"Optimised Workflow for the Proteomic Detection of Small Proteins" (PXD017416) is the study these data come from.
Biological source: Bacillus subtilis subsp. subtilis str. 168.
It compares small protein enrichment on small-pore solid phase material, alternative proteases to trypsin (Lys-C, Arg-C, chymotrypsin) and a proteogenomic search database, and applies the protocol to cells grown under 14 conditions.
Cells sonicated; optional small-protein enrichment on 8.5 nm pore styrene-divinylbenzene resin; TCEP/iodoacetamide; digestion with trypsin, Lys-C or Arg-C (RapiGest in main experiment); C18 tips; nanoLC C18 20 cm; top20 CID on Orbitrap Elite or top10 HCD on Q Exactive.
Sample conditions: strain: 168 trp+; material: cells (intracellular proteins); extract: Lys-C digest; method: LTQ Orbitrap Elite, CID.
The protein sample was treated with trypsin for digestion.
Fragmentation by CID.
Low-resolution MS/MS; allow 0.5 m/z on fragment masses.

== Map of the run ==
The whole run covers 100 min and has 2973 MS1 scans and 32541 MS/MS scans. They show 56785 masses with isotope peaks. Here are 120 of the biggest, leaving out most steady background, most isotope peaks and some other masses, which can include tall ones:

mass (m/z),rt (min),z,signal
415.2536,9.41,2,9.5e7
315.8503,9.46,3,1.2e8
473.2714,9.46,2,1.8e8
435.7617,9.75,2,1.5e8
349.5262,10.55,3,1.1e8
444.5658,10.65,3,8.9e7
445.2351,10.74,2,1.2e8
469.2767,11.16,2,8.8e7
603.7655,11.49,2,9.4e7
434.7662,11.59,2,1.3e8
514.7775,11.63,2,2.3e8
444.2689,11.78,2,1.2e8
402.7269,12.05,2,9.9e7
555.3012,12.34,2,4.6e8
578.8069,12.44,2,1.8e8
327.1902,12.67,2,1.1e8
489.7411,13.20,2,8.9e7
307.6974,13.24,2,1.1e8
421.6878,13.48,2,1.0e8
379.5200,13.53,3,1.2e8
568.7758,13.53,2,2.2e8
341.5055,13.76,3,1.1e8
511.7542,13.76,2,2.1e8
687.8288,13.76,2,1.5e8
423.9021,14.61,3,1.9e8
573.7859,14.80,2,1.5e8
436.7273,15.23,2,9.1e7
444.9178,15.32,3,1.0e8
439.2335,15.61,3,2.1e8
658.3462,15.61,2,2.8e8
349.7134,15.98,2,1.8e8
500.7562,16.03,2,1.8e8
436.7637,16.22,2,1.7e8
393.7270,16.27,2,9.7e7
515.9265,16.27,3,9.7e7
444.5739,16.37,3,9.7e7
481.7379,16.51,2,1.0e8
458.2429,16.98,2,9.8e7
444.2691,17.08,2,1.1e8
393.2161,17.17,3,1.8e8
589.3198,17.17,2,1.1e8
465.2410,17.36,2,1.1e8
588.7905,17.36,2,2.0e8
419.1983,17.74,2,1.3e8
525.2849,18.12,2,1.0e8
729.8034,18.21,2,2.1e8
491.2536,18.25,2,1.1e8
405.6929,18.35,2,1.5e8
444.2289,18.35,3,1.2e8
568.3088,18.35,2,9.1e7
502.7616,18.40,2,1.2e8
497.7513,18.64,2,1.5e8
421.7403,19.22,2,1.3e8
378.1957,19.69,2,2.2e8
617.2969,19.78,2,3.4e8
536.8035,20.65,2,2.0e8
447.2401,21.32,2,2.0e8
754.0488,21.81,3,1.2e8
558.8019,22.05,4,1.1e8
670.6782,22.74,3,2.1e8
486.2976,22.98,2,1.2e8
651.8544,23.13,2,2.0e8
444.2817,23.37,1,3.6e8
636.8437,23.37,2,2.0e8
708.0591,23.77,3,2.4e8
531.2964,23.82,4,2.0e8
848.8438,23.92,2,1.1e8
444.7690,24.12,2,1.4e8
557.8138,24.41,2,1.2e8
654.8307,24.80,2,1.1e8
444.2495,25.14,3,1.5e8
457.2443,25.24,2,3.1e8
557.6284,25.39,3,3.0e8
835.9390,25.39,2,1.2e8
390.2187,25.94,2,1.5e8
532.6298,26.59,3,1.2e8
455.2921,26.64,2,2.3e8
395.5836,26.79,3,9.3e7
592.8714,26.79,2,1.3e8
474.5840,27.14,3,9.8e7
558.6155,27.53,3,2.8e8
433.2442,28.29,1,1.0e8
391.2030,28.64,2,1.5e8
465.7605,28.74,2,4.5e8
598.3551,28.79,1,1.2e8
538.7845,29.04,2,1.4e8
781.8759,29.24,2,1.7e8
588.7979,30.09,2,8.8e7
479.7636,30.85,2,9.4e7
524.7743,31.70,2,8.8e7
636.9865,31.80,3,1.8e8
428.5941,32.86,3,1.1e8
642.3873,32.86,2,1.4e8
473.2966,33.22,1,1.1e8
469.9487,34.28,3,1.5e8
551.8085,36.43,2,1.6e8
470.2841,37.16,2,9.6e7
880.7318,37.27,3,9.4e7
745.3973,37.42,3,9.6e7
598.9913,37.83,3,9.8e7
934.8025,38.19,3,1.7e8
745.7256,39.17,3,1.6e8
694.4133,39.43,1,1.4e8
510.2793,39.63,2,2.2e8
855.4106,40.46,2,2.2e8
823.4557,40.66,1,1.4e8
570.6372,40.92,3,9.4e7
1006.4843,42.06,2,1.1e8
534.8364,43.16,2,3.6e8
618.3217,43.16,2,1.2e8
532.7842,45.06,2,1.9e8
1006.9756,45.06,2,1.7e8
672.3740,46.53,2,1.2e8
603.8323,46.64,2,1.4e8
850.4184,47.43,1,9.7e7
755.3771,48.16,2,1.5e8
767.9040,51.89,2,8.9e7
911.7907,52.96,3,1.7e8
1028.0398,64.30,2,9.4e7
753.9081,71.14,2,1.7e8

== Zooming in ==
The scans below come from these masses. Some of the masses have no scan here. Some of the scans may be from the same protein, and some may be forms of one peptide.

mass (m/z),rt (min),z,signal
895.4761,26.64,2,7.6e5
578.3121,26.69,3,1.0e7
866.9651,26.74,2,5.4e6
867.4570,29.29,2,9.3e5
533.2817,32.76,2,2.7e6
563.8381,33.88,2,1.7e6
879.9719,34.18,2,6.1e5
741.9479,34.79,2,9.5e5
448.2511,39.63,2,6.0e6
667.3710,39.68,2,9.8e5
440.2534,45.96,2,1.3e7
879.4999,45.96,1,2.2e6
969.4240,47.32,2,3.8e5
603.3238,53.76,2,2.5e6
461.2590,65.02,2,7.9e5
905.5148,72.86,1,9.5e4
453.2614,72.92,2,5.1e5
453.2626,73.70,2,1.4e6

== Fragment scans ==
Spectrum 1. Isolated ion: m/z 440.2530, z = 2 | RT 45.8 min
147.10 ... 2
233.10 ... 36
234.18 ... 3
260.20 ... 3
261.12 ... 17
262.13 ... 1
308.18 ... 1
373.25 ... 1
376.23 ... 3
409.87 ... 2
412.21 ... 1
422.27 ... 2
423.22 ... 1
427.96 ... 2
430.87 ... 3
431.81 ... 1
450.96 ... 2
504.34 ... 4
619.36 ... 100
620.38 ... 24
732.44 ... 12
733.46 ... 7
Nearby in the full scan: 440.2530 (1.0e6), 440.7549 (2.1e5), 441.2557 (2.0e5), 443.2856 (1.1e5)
Peptide call: FLDMIIK
Confidence: very high
From: Cell cycle protein GpsB (gpsB, P0CI74)
Fragment annotation: 147.10 y1, 233.10 a2, 260.20 y2, 261.12 b2, 373.25 y3, 376.23 b3, 504.34 y4, 619.36 y5, 732.44 y6

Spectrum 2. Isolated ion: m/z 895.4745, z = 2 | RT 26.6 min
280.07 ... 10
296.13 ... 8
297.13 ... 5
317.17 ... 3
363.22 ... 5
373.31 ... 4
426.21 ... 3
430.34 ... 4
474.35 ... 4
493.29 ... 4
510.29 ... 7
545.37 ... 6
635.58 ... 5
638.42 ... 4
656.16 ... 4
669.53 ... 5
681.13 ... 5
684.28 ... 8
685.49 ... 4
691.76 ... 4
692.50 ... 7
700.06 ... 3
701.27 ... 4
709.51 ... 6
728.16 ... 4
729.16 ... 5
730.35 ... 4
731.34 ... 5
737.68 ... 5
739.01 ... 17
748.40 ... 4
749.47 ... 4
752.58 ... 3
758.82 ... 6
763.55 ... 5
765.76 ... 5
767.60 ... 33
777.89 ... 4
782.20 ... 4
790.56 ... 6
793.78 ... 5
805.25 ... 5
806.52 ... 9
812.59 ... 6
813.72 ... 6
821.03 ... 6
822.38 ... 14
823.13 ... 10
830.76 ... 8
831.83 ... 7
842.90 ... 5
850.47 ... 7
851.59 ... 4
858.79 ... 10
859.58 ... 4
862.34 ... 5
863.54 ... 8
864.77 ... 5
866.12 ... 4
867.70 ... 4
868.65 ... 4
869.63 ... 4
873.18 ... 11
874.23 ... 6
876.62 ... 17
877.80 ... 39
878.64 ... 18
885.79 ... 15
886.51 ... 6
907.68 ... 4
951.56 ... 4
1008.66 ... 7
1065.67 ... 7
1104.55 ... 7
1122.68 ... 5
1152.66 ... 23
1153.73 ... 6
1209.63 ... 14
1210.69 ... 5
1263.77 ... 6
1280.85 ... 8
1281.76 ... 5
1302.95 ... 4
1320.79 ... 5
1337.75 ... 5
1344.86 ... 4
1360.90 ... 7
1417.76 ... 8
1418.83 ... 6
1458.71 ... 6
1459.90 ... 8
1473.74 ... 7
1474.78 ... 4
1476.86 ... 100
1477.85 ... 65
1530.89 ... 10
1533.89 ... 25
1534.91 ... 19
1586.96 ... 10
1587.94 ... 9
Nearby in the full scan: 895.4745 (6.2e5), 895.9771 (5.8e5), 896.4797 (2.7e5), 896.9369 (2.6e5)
Peptide call: no reliable match

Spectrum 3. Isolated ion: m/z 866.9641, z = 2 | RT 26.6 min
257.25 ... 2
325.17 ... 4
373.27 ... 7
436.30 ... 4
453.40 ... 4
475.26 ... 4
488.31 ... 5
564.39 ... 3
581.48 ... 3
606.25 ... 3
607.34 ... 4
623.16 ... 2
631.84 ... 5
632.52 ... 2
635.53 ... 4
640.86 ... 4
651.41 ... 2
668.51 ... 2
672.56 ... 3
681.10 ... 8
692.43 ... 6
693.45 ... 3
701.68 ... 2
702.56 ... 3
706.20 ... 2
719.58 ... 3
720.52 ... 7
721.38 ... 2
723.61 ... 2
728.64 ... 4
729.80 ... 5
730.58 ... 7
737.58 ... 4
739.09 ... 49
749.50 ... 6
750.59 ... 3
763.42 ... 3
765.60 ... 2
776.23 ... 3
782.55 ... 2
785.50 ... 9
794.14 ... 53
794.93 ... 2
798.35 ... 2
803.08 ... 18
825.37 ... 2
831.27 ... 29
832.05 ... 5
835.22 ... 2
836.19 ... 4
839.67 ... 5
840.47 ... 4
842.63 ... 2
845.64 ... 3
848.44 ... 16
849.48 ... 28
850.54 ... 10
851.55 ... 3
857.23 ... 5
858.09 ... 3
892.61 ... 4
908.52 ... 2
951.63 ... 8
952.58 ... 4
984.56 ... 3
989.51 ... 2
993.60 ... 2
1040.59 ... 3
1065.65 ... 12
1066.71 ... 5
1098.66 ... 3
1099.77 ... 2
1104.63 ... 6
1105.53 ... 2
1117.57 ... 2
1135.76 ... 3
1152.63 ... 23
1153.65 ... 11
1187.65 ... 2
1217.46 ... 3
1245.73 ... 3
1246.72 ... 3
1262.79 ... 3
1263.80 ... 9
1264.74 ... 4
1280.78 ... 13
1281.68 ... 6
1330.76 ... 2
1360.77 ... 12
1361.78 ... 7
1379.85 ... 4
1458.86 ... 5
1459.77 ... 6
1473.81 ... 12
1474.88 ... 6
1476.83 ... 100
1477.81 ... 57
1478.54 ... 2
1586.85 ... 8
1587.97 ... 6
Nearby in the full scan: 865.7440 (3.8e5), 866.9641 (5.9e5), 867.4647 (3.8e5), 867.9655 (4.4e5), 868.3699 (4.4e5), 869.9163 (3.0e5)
Peptide call: KQPVQSNTTNFDILK
Confidence: very high
From: Cell cycle protein GpsB (gpsB, P0CI74)
Fragment annotation: 257.25 b2, 373.27 y3, 436.30 b4-NH3, 453.40 b4, 488.31 y4, 564.39 b5-NH3, 581.48 b5, 635.53 y5, 640.86 y11++, 651.41 b6-NH3, 668.51 b6, 739.09 y13++, 749.50 y6, 750.59 y6 13C, 782.55 b7, 794.14 b14++ or y14-H2O++, 803.08 y14++, 850.54 y7, 851.55 y7 13C, 951.63 y8, 952.58 y8 13C, 984.56 b9, 1065.65 y9, 1066.71 y9 13C, 1098.66 b10, 1099.77 b10 13C, 1152.63 y10, 1153.65 y10 13C, 1245.73 b11, 1246.72 b11 13C, 1262.79 y11-H2O, 1263.80 y11-NH3, 1264.74 y11-NH3 13C, 1280.78 y11, 1281.68 y11 13C, 1360.77 b12, 1379.85 y12, 1458.86 y13-H2O, 1459.77 y13-NH3, 1473.81 b13, 1474.88 b13 13C, 1476.83 y13, 1477.81 y13 13C

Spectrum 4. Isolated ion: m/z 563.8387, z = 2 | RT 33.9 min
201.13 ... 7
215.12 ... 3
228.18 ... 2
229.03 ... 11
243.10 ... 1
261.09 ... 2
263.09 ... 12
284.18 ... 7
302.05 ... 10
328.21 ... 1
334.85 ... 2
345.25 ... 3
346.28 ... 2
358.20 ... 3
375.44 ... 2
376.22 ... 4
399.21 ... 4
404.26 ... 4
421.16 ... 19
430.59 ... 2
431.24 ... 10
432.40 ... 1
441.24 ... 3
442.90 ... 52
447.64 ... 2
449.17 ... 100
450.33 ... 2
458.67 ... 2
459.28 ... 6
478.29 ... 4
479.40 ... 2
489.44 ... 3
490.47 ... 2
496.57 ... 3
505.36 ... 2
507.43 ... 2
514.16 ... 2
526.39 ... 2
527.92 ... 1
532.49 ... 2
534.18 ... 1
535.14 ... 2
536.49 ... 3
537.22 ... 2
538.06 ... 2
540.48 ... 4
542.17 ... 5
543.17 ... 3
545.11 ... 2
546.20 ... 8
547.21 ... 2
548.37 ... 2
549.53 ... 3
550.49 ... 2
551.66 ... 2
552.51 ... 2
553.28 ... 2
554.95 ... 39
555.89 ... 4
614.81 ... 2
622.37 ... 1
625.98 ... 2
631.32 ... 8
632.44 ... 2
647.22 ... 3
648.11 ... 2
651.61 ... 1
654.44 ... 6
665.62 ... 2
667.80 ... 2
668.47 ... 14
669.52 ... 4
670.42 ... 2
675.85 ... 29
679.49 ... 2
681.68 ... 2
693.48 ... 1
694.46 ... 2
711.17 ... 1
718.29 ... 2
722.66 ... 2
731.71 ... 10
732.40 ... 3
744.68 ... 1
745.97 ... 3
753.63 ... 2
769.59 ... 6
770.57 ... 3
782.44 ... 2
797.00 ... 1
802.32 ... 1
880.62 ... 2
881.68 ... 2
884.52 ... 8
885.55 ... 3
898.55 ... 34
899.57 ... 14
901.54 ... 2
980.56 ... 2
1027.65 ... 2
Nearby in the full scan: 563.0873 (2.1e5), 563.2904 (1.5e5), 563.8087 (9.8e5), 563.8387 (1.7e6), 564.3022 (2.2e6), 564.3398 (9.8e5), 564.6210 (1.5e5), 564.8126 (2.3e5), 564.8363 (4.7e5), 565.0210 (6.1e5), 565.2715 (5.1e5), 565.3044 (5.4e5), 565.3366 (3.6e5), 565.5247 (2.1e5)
Peptide call: VEETPLIVVK
Confidence: very high
From: Transcriptional repressor NrdR (nrdR, Q45549)
Fragment annotation: 201.13 a2, 229.03 b2, 345.25 y3, 358.20 b3, 431.24 a4, 459.28 b4, 554.95 p-H2O++, 668.47 y6, 769.59 y7, 770.57 y7 13C, 782.44 b7, 880.62 y8-H2O, 898.55 y8, 899.57 y8 13C

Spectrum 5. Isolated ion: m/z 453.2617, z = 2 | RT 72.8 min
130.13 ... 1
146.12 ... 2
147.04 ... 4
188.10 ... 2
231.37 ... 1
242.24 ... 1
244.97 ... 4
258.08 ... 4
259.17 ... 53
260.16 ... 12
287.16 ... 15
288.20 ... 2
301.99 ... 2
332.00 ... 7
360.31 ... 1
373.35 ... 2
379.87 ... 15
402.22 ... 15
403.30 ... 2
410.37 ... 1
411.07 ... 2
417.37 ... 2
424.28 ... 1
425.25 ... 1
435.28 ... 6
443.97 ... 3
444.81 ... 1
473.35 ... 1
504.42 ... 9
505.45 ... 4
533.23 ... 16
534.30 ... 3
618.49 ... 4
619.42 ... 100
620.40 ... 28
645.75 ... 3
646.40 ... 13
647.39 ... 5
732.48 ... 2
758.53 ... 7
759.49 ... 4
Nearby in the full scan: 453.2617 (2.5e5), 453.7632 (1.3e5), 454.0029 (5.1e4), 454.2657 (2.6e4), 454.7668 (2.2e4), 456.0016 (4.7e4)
Compared with scan 1, this peptide measures about 26.02 Da heavier. Shared peaks include scan 1's y1, y4 and y5. Shifted by that mass: that scan's b2 to 287.16, b3 to 402.22.
Peptide call: (+26.02)-FLDMIIK
Confidence: high
From: Cell cycle protein GpsB (gpsB, P0CI74)
Fragment annotation: 146.12 a1, 147.04 y1, 259.17 a2, 287.16 b2, 402.22 b3, 403.30 b3 13C, 504.42 y4, 533.23 b4, 534.30 b4 13C, 618.49 a5, 619.42 y5, 620.40 y5 13C, 646.40 b5, 647.39 b5 13C

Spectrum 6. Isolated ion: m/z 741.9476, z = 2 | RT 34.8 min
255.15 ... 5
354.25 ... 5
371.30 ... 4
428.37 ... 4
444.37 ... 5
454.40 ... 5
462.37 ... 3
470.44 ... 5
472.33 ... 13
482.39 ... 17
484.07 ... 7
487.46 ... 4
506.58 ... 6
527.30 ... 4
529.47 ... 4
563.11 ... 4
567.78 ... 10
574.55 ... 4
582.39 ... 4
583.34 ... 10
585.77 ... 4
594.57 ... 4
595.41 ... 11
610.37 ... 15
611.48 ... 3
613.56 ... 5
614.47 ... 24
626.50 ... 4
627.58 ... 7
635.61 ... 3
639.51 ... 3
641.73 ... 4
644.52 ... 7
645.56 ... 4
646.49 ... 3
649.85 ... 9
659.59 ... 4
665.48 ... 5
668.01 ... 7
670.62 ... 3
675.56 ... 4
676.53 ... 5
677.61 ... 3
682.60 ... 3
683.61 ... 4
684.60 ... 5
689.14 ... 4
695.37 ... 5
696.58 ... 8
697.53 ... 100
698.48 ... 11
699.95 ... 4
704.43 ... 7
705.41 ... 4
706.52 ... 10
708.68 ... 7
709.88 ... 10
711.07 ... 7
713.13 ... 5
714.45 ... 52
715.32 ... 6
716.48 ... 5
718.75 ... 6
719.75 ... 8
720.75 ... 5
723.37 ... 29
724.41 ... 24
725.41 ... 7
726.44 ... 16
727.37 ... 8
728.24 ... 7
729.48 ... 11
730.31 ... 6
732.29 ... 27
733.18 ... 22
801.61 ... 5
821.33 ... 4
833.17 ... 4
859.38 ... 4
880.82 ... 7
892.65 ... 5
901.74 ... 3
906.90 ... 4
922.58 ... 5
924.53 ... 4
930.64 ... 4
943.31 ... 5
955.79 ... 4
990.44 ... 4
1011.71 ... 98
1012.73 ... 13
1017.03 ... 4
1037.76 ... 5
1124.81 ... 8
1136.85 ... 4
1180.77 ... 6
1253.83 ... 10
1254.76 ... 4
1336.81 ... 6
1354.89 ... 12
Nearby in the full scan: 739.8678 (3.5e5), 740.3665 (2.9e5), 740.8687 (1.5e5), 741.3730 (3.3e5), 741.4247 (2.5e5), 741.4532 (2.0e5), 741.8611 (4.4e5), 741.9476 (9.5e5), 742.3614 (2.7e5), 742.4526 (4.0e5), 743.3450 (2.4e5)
Peptide call: KTEIPINQIVSIK
Confidence: very high
From: Sublancin immunity protein SunI (sunI, O31989)
Fragment annotation: 428.37 y4-H2O, 444.37 a4, 454.40 b4-H2O, 472.33 b4, 665.48 b6-NH3, 682.60 b6, 801.61 y7, 924.53 b8, 1011.71 y9, 1012.73 y9 13C, 1037.76 b9, 1124.81 y10, 1136.85 b10, 1253.83 y11, 1254.76 y11 13C, 1354.89 y12

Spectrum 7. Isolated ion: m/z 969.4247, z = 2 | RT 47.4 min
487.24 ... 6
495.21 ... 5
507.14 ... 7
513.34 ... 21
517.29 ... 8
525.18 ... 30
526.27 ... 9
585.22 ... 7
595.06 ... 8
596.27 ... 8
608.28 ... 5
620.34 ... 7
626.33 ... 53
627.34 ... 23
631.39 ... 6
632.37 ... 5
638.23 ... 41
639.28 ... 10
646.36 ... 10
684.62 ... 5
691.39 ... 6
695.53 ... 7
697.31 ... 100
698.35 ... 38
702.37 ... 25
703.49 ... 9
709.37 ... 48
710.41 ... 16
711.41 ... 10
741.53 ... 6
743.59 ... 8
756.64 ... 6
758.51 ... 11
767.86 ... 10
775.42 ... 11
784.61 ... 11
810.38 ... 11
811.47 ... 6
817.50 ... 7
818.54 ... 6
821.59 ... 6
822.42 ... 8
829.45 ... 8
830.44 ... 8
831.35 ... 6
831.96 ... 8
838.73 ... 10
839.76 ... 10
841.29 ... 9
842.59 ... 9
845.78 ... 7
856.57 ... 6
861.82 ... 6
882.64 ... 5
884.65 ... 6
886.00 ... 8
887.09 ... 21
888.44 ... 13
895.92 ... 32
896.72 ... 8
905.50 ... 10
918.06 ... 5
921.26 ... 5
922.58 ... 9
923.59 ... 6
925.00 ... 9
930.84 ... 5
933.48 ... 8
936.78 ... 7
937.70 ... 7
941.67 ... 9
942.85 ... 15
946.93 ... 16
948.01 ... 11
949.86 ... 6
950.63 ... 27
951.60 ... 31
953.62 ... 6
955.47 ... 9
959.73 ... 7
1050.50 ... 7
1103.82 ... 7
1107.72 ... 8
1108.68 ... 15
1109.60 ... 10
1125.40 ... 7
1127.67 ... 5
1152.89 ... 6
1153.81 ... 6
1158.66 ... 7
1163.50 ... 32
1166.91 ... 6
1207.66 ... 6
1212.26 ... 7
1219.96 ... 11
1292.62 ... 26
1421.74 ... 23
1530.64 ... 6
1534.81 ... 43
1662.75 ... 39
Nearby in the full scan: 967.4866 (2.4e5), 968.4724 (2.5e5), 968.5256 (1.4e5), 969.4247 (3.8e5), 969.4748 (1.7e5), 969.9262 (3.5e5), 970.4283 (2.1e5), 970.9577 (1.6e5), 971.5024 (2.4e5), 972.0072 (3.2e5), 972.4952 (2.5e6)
Peptide call: DYETFHQEIEELQQE
Confidence: very high
From: Cell cycle protein GpsB (gpsB, P0CI74)
Fragment annotation: 517.29 y4, 638.23 b5-H2O, 639.28 b5-H2O 13C, 646.36 y5, 767.86 b12++, 775.42 y6, 831.96 b13++, 888.44 y7, 895.92 b14++, 1050.50 b8, 1163.50 b9, 1292.62 b10, 1421.74 b11, 1534.81 b12, 1662.75 b13

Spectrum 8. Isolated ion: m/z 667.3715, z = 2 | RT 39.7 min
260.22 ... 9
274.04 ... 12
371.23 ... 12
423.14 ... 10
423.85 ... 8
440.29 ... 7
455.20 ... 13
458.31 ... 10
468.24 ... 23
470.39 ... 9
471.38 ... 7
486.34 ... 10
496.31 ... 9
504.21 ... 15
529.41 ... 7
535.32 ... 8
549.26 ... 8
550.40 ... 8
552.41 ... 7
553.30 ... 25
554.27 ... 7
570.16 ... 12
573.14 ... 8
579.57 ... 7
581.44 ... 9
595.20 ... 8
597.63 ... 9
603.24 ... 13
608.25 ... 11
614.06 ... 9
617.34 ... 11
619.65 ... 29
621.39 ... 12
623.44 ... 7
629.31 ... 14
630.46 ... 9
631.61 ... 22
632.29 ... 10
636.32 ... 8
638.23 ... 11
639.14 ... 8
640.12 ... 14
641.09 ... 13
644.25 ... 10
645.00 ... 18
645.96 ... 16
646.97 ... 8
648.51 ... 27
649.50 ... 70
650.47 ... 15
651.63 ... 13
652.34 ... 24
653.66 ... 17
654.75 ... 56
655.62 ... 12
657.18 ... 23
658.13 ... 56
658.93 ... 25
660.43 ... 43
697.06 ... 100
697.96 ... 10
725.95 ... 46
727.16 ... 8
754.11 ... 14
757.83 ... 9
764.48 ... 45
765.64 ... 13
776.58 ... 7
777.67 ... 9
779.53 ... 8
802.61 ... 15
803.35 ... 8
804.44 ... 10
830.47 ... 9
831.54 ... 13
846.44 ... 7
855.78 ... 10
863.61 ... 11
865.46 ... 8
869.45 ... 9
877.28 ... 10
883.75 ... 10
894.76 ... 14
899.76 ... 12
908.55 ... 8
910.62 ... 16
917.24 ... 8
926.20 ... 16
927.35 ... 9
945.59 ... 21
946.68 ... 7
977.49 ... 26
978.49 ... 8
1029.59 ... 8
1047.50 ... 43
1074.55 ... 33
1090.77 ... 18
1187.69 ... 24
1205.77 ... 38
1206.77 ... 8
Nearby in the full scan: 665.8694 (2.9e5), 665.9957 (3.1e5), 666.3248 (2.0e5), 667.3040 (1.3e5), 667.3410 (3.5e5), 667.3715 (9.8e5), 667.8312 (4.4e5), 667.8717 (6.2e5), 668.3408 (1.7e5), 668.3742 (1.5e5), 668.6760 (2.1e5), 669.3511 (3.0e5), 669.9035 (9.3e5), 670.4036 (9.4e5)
Peptide call: KDINVFIDELK
Confidence: very high
From: Transcriptional repressor NrdR (nrdR, Q45549)
Fragment annotation: 260.22 y2, 486.34 y4-H2O, 504.21 y4, 552.41 b5-H2O, 553.30 b5-NH3, 554.27 b5-NH3 13C, 617.34 y5, 658.13 p-H2O++, 764.48 y6, 765.64 y6 13C, 830.47 b7, 846.44 y7-NH3, 863.61 y7, 945.59 b8, 946.68 b8 13C, 977.49 y8, 978.49 y8 13C, 1074.55 b9, 1090.77 y9, 1187.69 b10, 1205.77 y10, 1206.77 y10 13C

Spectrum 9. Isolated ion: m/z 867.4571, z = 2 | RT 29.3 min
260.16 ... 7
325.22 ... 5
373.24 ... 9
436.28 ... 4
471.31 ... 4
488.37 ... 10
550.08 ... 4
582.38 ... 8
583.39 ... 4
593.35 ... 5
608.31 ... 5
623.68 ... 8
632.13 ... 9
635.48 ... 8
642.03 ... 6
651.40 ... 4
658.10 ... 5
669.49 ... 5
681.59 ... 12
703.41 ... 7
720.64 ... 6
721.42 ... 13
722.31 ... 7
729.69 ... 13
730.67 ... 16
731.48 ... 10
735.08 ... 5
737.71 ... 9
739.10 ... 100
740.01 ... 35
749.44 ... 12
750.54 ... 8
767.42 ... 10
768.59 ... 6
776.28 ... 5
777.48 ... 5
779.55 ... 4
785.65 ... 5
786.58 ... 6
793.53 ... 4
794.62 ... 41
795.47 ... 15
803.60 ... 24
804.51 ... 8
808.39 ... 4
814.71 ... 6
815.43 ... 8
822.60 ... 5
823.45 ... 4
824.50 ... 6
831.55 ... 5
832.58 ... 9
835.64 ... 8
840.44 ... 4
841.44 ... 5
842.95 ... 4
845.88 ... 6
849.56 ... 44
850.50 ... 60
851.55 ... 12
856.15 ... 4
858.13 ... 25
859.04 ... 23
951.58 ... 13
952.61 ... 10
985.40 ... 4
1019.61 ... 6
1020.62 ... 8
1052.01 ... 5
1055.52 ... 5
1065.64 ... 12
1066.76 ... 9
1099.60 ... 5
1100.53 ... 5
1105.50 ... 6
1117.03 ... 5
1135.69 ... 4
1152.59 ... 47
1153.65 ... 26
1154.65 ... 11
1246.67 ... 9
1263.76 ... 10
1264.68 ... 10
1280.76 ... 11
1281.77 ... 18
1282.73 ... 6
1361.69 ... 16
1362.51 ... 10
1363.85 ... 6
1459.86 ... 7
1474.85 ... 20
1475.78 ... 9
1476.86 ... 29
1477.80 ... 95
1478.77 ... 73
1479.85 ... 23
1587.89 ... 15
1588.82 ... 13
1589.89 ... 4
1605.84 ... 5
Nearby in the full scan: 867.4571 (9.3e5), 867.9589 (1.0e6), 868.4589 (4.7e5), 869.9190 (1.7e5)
Relative to scan 3, this peptide measures about 0.99 Da heavier. The peaks in common include that scan's y3, y4, y5, y6, y7, y8, y9 and y10.
Peptide call: KQPVQ(+0.98)SNTTNFDILK
Confidence: moderate
Not ruled out: KQ(+0.98)PVQSNTTNFDILK [very low]
The fragments leave the site open.
From: Cell cycle protein GpsB (gpsB, P0CI74)
Fragment annotation for the leading candidate: 260.16 y2, 373.24 y3, 436.28 b4-NH3, 471.31 y4-NH3, 488.37 y4, 582.38 b5, 635.48 y5, 651.40 b6-H2O, 669.49 b6, 681.59 b12++, 730.67 y13-H2O++, 749.44 y6, 794.62 b14++ or y14-H2O++, 803.60 y14++, 832.58 y7-H2O, 850.50 y7, 851.55 y7 13C, 951.58 y8, 1065.64 y9, 1066.76 y9 13C, 1099.60 b10, 1135.69 y10-NH3, 1152.59 y10, 1153.65 y10 13C, 1246.67 b11, 1263.76 y11-H2O, 1264.68 y11-NH3, 1281.77 y11, 1282.73 y11 13C, 1361.69 b12, 1362.51 b12 13C, 1459.86 y13-H2O, 1474.85 b13, 1475.78 b13 13C, 1477.80 y13, 1478.77 y13 13C, 1587.89 b14, 1605.84 y14

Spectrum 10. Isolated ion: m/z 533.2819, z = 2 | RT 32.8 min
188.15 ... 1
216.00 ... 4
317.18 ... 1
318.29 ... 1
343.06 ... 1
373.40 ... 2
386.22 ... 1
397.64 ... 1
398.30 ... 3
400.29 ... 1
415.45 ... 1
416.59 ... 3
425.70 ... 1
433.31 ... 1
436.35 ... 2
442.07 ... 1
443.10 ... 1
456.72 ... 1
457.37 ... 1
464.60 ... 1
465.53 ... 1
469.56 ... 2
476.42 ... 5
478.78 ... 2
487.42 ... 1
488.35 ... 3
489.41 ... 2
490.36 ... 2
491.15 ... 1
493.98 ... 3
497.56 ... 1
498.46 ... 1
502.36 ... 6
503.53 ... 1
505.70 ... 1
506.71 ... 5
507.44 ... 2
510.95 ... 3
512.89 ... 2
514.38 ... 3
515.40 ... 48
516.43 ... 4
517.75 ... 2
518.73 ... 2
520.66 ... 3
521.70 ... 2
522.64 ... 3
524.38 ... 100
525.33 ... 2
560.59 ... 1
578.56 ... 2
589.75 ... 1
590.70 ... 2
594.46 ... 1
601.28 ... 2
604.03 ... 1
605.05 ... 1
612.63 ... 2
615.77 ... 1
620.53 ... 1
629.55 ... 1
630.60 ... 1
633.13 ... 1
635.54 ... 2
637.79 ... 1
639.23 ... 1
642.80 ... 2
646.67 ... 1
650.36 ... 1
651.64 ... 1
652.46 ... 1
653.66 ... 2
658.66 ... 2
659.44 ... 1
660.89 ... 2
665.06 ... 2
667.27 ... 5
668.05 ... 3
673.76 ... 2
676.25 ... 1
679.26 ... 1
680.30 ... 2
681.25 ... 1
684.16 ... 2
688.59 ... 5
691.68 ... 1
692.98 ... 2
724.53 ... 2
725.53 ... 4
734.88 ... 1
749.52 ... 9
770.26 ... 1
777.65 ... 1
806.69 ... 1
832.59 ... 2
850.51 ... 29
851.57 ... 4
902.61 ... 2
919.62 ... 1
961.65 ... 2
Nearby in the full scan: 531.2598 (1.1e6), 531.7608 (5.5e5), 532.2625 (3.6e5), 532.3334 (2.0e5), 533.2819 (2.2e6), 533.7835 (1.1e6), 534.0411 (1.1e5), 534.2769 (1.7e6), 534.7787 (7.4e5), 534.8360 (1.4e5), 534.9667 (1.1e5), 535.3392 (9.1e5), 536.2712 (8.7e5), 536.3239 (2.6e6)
Compared with scan 3, this peptide measures about 667.36 Da lighter. Shared peaks include scan 3's y3, y4, y6 and y7.
Peptide call: NTTNFDILK
Confidence: very high
From: Cell cycle protein GpsB (gpsB, P0CI74)
Fragment annotation: 216.00 b2, 373.40 y3, 476.42 y8++, 488.35 y4, 524.38 p-H2O++, 749.52 y6, 832.59 y7-H2O, 850.51 y7, 851.57 y7 13C

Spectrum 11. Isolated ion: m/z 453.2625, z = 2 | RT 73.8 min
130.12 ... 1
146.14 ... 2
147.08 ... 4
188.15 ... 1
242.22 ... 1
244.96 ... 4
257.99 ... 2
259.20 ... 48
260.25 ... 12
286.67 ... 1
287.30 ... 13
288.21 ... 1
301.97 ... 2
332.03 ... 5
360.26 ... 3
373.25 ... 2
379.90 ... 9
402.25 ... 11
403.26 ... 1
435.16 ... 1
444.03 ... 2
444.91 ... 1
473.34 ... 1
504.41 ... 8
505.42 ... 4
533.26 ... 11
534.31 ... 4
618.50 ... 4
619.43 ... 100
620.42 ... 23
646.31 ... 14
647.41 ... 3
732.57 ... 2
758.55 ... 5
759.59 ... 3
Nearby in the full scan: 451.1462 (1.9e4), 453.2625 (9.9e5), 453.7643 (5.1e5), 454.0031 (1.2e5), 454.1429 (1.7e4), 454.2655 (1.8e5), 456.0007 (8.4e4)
Same precursor as scan 5. Shared peaks include that scan's b2, b3, b4, b5, y1, y4 and y5.
Peptide call: (+26.02)-FLDMIIK
Confidence: moderate
From: Cell cycle protein GpsB (gpsB, P0CI74), if the peptide is right
Fragment annotation: 147.08 y1, 259.20 a2, 287.30 b2, 402.25 b3, 403.26 b3 13C, 504.41 y4, 533.26 b4, 534.31 b4 13C, 618.50 a5, 619.43 y5, 620.42 y5 13C, 646.31 b5, 647.41 b5 13C

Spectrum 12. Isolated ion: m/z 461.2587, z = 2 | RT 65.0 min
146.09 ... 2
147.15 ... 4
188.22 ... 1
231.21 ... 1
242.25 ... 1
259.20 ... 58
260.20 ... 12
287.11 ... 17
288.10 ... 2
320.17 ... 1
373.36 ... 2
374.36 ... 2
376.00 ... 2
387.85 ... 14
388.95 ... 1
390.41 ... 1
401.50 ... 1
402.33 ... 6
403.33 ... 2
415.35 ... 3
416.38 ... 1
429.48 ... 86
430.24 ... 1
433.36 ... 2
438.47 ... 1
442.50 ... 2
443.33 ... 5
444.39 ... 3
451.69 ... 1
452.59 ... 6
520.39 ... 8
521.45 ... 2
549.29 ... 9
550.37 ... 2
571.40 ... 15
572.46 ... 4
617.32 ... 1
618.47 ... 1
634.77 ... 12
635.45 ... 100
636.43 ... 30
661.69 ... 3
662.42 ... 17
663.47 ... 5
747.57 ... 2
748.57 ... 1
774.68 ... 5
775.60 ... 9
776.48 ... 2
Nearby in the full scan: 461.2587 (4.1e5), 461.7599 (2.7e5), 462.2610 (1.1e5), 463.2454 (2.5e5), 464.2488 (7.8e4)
Relative to scan 5, this peptide measures about 15.99 Da heavier. Recurring here: that scan's b2, b3 and y1. Shifted by that mass: that scan's b4 to 549.29, b5 to 662.42, y4 to 520.39, y5 to 635.45.
Peptide call: (+26.02)-FLDM(+15.99)IIK
Confidence: moderate
From: Cell cycle protein GpsB (gpsB, P0CI74), if the peptide is right
Fragment annotation: 146.09 a1, 147.15 y1, 259.20 a2, 287.11 b2, 402.33 b3, 403.33 b3 13C, 520.39 y4, 521.45 y4 13C, 549.29 b4, 550.37 b4 13C, 635.45 y5, 636.43 y5 13C, 662.42 b5, 663.47 b5 13C, 775.60 b6, 776.48 b6 13C

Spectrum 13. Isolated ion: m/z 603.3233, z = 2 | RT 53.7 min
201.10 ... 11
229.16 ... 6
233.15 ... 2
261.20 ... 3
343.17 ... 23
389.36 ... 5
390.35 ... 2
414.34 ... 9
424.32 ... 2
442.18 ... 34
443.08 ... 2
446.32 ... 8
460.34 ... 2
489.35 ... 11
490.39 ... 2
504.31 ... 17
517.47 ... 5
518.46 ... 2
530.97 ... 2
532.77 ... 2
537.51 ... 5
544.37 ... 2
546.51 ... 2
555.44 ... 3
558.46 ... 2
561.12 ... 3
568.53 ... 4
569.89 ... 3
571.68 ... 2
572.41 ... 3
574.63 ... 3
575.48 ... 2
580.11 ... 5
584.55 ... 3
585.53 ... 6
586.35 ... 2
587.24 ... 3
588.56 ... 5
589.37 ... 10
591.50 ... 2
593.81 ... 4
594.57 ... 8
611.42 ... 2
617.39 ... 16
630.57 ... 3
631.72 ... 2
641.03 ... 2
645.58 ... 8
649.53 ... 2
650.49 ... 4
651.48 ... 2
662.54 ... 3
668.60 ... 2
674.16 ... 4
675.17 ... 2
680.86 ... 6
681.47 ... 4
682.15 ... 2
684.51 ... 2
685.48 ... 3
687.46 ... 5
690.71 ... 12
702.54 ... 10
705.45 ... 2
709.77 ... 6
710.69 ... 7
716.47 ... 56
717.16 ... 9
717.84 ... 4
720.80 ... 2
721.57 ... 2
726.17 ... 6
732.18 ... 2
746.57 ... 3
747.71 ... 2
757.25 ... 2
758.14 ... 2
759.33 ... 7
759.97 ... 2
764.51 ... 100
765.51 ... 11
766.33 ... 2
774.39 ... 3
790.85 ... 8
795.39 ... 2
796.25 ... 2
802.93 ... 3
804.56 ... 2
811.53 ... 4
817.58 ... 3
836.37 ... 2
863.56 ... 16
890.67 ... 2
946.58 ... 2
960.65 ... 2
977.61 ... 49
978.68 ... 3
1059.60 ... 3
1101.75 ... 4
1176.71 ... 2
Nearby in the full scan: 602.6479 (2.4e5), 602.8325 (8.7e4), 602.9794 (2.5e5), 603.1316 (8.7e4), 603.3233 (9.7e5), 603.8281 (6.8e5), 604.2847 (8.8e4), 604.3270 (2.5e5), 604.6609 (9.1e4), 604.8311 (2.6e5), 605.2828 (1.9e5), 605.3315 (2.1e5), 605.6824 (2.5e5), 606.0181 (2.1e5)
Relative to scan 8, the neutral mass is about 128.10 Da lighter. Shared peaks include that scan's y4, y5, y6, y7 and y8. Moved by the same mass: that scan's b7 to 702.54 (b6 here), b8 to 817.58 (b7 here), b10 to 1059.60 (b9 here).
Peptide call: DINVFIDELK
Confidence: very high
From: Transcriptional repressor NrdR (nrdR, Q45549)
Fragment annotation: 201.10 a2, 229.16 b2, 343.17 b3, 389.36 y3, 414.34 a4, 442.18 b4, 443.08 b4 13C, 489.35 y8++, 504.31 y4, 572.41 b5-NH3, 589.37 b5, 594.57 p-H2O++, 617.39 y5, 685.48 b6-NH3, 702.54 b6, 764.51 y6, 765.51 y6 13C, 817.58 b7, 863.56 y7, 960.65 y8-NH3, 977.61 y8, 978.68 y8 13C, 1059.60 b9

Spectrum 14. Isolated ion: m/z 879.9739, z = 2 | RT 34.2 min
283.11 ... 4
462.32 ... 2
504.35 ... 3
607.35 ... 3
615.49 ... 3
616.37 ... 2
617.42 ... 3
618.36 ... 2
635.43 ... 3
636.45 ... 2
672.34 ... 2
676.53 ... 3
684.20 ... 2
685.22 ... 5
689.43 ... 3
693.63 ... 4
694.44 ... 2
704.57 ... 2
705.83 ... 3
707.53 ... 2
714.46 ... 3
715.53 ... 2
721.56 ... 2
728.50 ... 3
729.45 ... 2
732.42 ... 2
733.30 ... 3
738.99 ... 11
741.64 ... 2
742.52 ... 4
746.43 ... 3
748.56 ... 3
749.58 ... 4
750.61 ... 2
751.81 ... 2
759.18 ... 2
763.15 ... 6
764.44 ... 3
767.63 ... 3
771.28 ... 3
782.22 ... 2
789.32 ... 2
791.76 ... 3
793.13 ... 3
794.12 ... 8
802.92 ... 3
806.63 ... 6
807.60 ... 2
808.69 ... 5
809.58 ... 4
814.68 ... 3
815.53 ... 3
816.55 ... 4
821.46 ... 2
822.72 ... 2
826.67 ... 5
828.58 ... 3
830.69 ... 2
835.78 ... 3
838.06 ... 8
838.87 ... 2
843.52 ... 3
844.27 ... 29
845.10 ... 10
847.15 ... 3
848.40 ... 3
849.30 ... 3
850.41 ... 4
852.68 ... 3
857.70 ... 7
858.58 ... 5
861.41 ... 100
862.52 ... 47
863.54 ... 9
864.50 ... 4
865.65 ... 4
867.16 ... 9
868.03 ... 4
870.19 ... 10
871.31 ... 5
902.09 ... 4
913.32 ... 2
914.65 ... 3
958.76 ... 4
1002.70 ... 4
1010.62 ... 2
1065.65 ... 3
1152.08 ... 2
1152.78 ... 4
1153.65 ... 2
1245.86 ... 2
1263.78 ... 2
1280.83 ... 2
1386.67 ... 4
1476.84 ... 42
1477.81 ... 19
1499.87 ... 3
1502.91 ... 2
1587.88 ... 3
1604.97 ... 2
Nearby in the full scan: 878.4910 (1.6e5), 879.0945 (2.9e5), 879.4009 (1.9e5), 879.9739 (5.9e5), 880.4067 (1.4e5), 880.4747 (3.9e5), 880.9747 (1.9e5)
Compared with scan 3, the neutral mass is about 26.02 Da heavier. Recurring here: that scan's y5, y6, y9, y10, y11, y13 and y13++. Shifted by that mass: that scan's b5 to 607.35, b7 to 808.69, b9 to 1010.62, b12 to 1386.67, b13 to 1499.87.
Peptide call: (+26.02)-KQPVQSNTTNFDILK
Confidence: high
From: Cell cycle protein GpsB (gpsB, P0CI74)
Fragment annotation: 462.32 b4-NH3, 607.35 b5, 635.43 y5, 676.53 b6-H2O, 732.42 y6-NH3, 738.99 y13++, 749.58 y6, 750.61 y6 13C, 794.12 y14-H2O++, 808.69 b7, 1010.62 b9, 1065.65 y9, 1152.78 y10, 1153.65 y10 13C, 1263.78 y11-NH3, 1280.83 y11, 1386.67 b12, 1476.84 y13, 1477.81 y13 13C, 1499.87 b13, 1604.97 y14

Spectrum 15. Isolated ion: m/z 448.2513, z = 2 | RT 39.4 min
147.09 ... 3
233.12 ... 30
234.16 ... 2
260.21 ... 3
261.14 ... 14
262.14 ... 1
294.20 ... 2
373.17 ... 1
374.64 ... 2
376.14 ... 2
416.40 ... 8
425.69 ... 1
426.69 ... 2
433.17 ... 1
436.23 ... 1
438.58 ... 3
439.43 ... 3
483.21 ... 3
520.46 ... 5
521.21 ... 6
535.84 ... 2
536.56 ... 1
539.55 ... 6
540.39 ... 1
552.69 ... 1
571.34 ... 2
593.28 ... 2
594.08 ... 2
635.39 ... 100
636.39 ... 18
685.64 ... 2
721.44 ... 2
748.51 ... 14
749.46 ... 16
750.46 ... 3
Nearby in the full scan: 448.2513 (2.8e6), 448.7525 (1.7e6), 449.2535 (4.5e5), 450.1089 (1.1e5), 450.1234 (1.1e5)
Against scan 1, the neutral mass is about 16.00 Da heavier. Shared peaks include scan 1's b2, b3, y1 and y2. Moved by the same mass: that scan's y4 to 520.46, y5 to 635.39, y6 to 748.51.
Peptide call: FLDM(+15.99)IIK
Confidence: very high
From: Cell cycle protein GpsB (gpsB, P0CI74)
Fragment annotation: 147.09 y1, 233.12 a2, 260.21 y2, 261.14 b2, 376.14 b3, 520.46 y4, 635.39 y5, 636.39 b5, 748.51 y6, 749.46 b6, 750.46 b6 13C

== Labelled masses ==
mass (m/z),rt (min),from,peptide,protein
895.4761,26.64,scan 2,unassigned,-
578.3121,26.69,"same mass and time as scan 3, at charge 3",KQPVQSNTTNFDILK,gpsB
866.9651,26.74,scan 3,KQPVQSNTTNFDILK,gpsB
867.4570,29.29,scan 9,KQPVQ(+0.98)SNTTNFDILK (site uncertain),gpsB
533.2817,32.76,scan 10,NTTNFDILK,gpsB
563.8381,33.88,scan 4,VEETPLIVVK,nrdR
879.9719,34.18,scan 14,(+26.02)-KQPVQSNTTNFDILK,gpsB
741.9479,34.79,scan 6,KTEIPINQIVSIK,sunI
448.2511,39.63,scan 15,FLDM(+15.99)IIK,gpsB
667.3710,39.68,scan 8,KDINVFIDELK,nrdR
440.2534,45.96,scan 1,FLDMIIK,gpsB
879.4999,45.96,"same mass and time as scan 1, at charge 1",FLDMIIK,gpsB
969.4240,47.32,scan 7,DYETFHQEIEELQQE,gpsB
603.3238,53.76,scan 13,DINVFIDELK,nrdR
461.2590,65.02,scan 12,(+26.02)-FLDM(+15.99)IIK (uncertain),"gpsB, if the peptide is right"
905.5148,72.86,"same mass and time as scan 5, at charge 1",(+26.02)-FLDMIIK,gpsB
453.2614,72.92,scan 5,(+26.02)-FLDMIIK,gpsB
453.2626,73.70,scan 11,(+26.02)-FLDMIIK (uncertain),"gpsB, if the peptide is right"

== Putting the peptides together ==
- Scans 1, 3, 5, 7, 9, 10, 14 and 15: 4 peptides of Cell cycle protein GpsB (gpsB, P0CI74). These scans cover residues 33-54 and 68-82 of its 98 residues. Scans 11 and 12 may belong here too.
- Scans 4, 8 and 13: 3 peptides of Transcriptional repressor NrdR (nrdR, Q45549). These scans cover residues 44-53 and 135-145 of its 152 residues.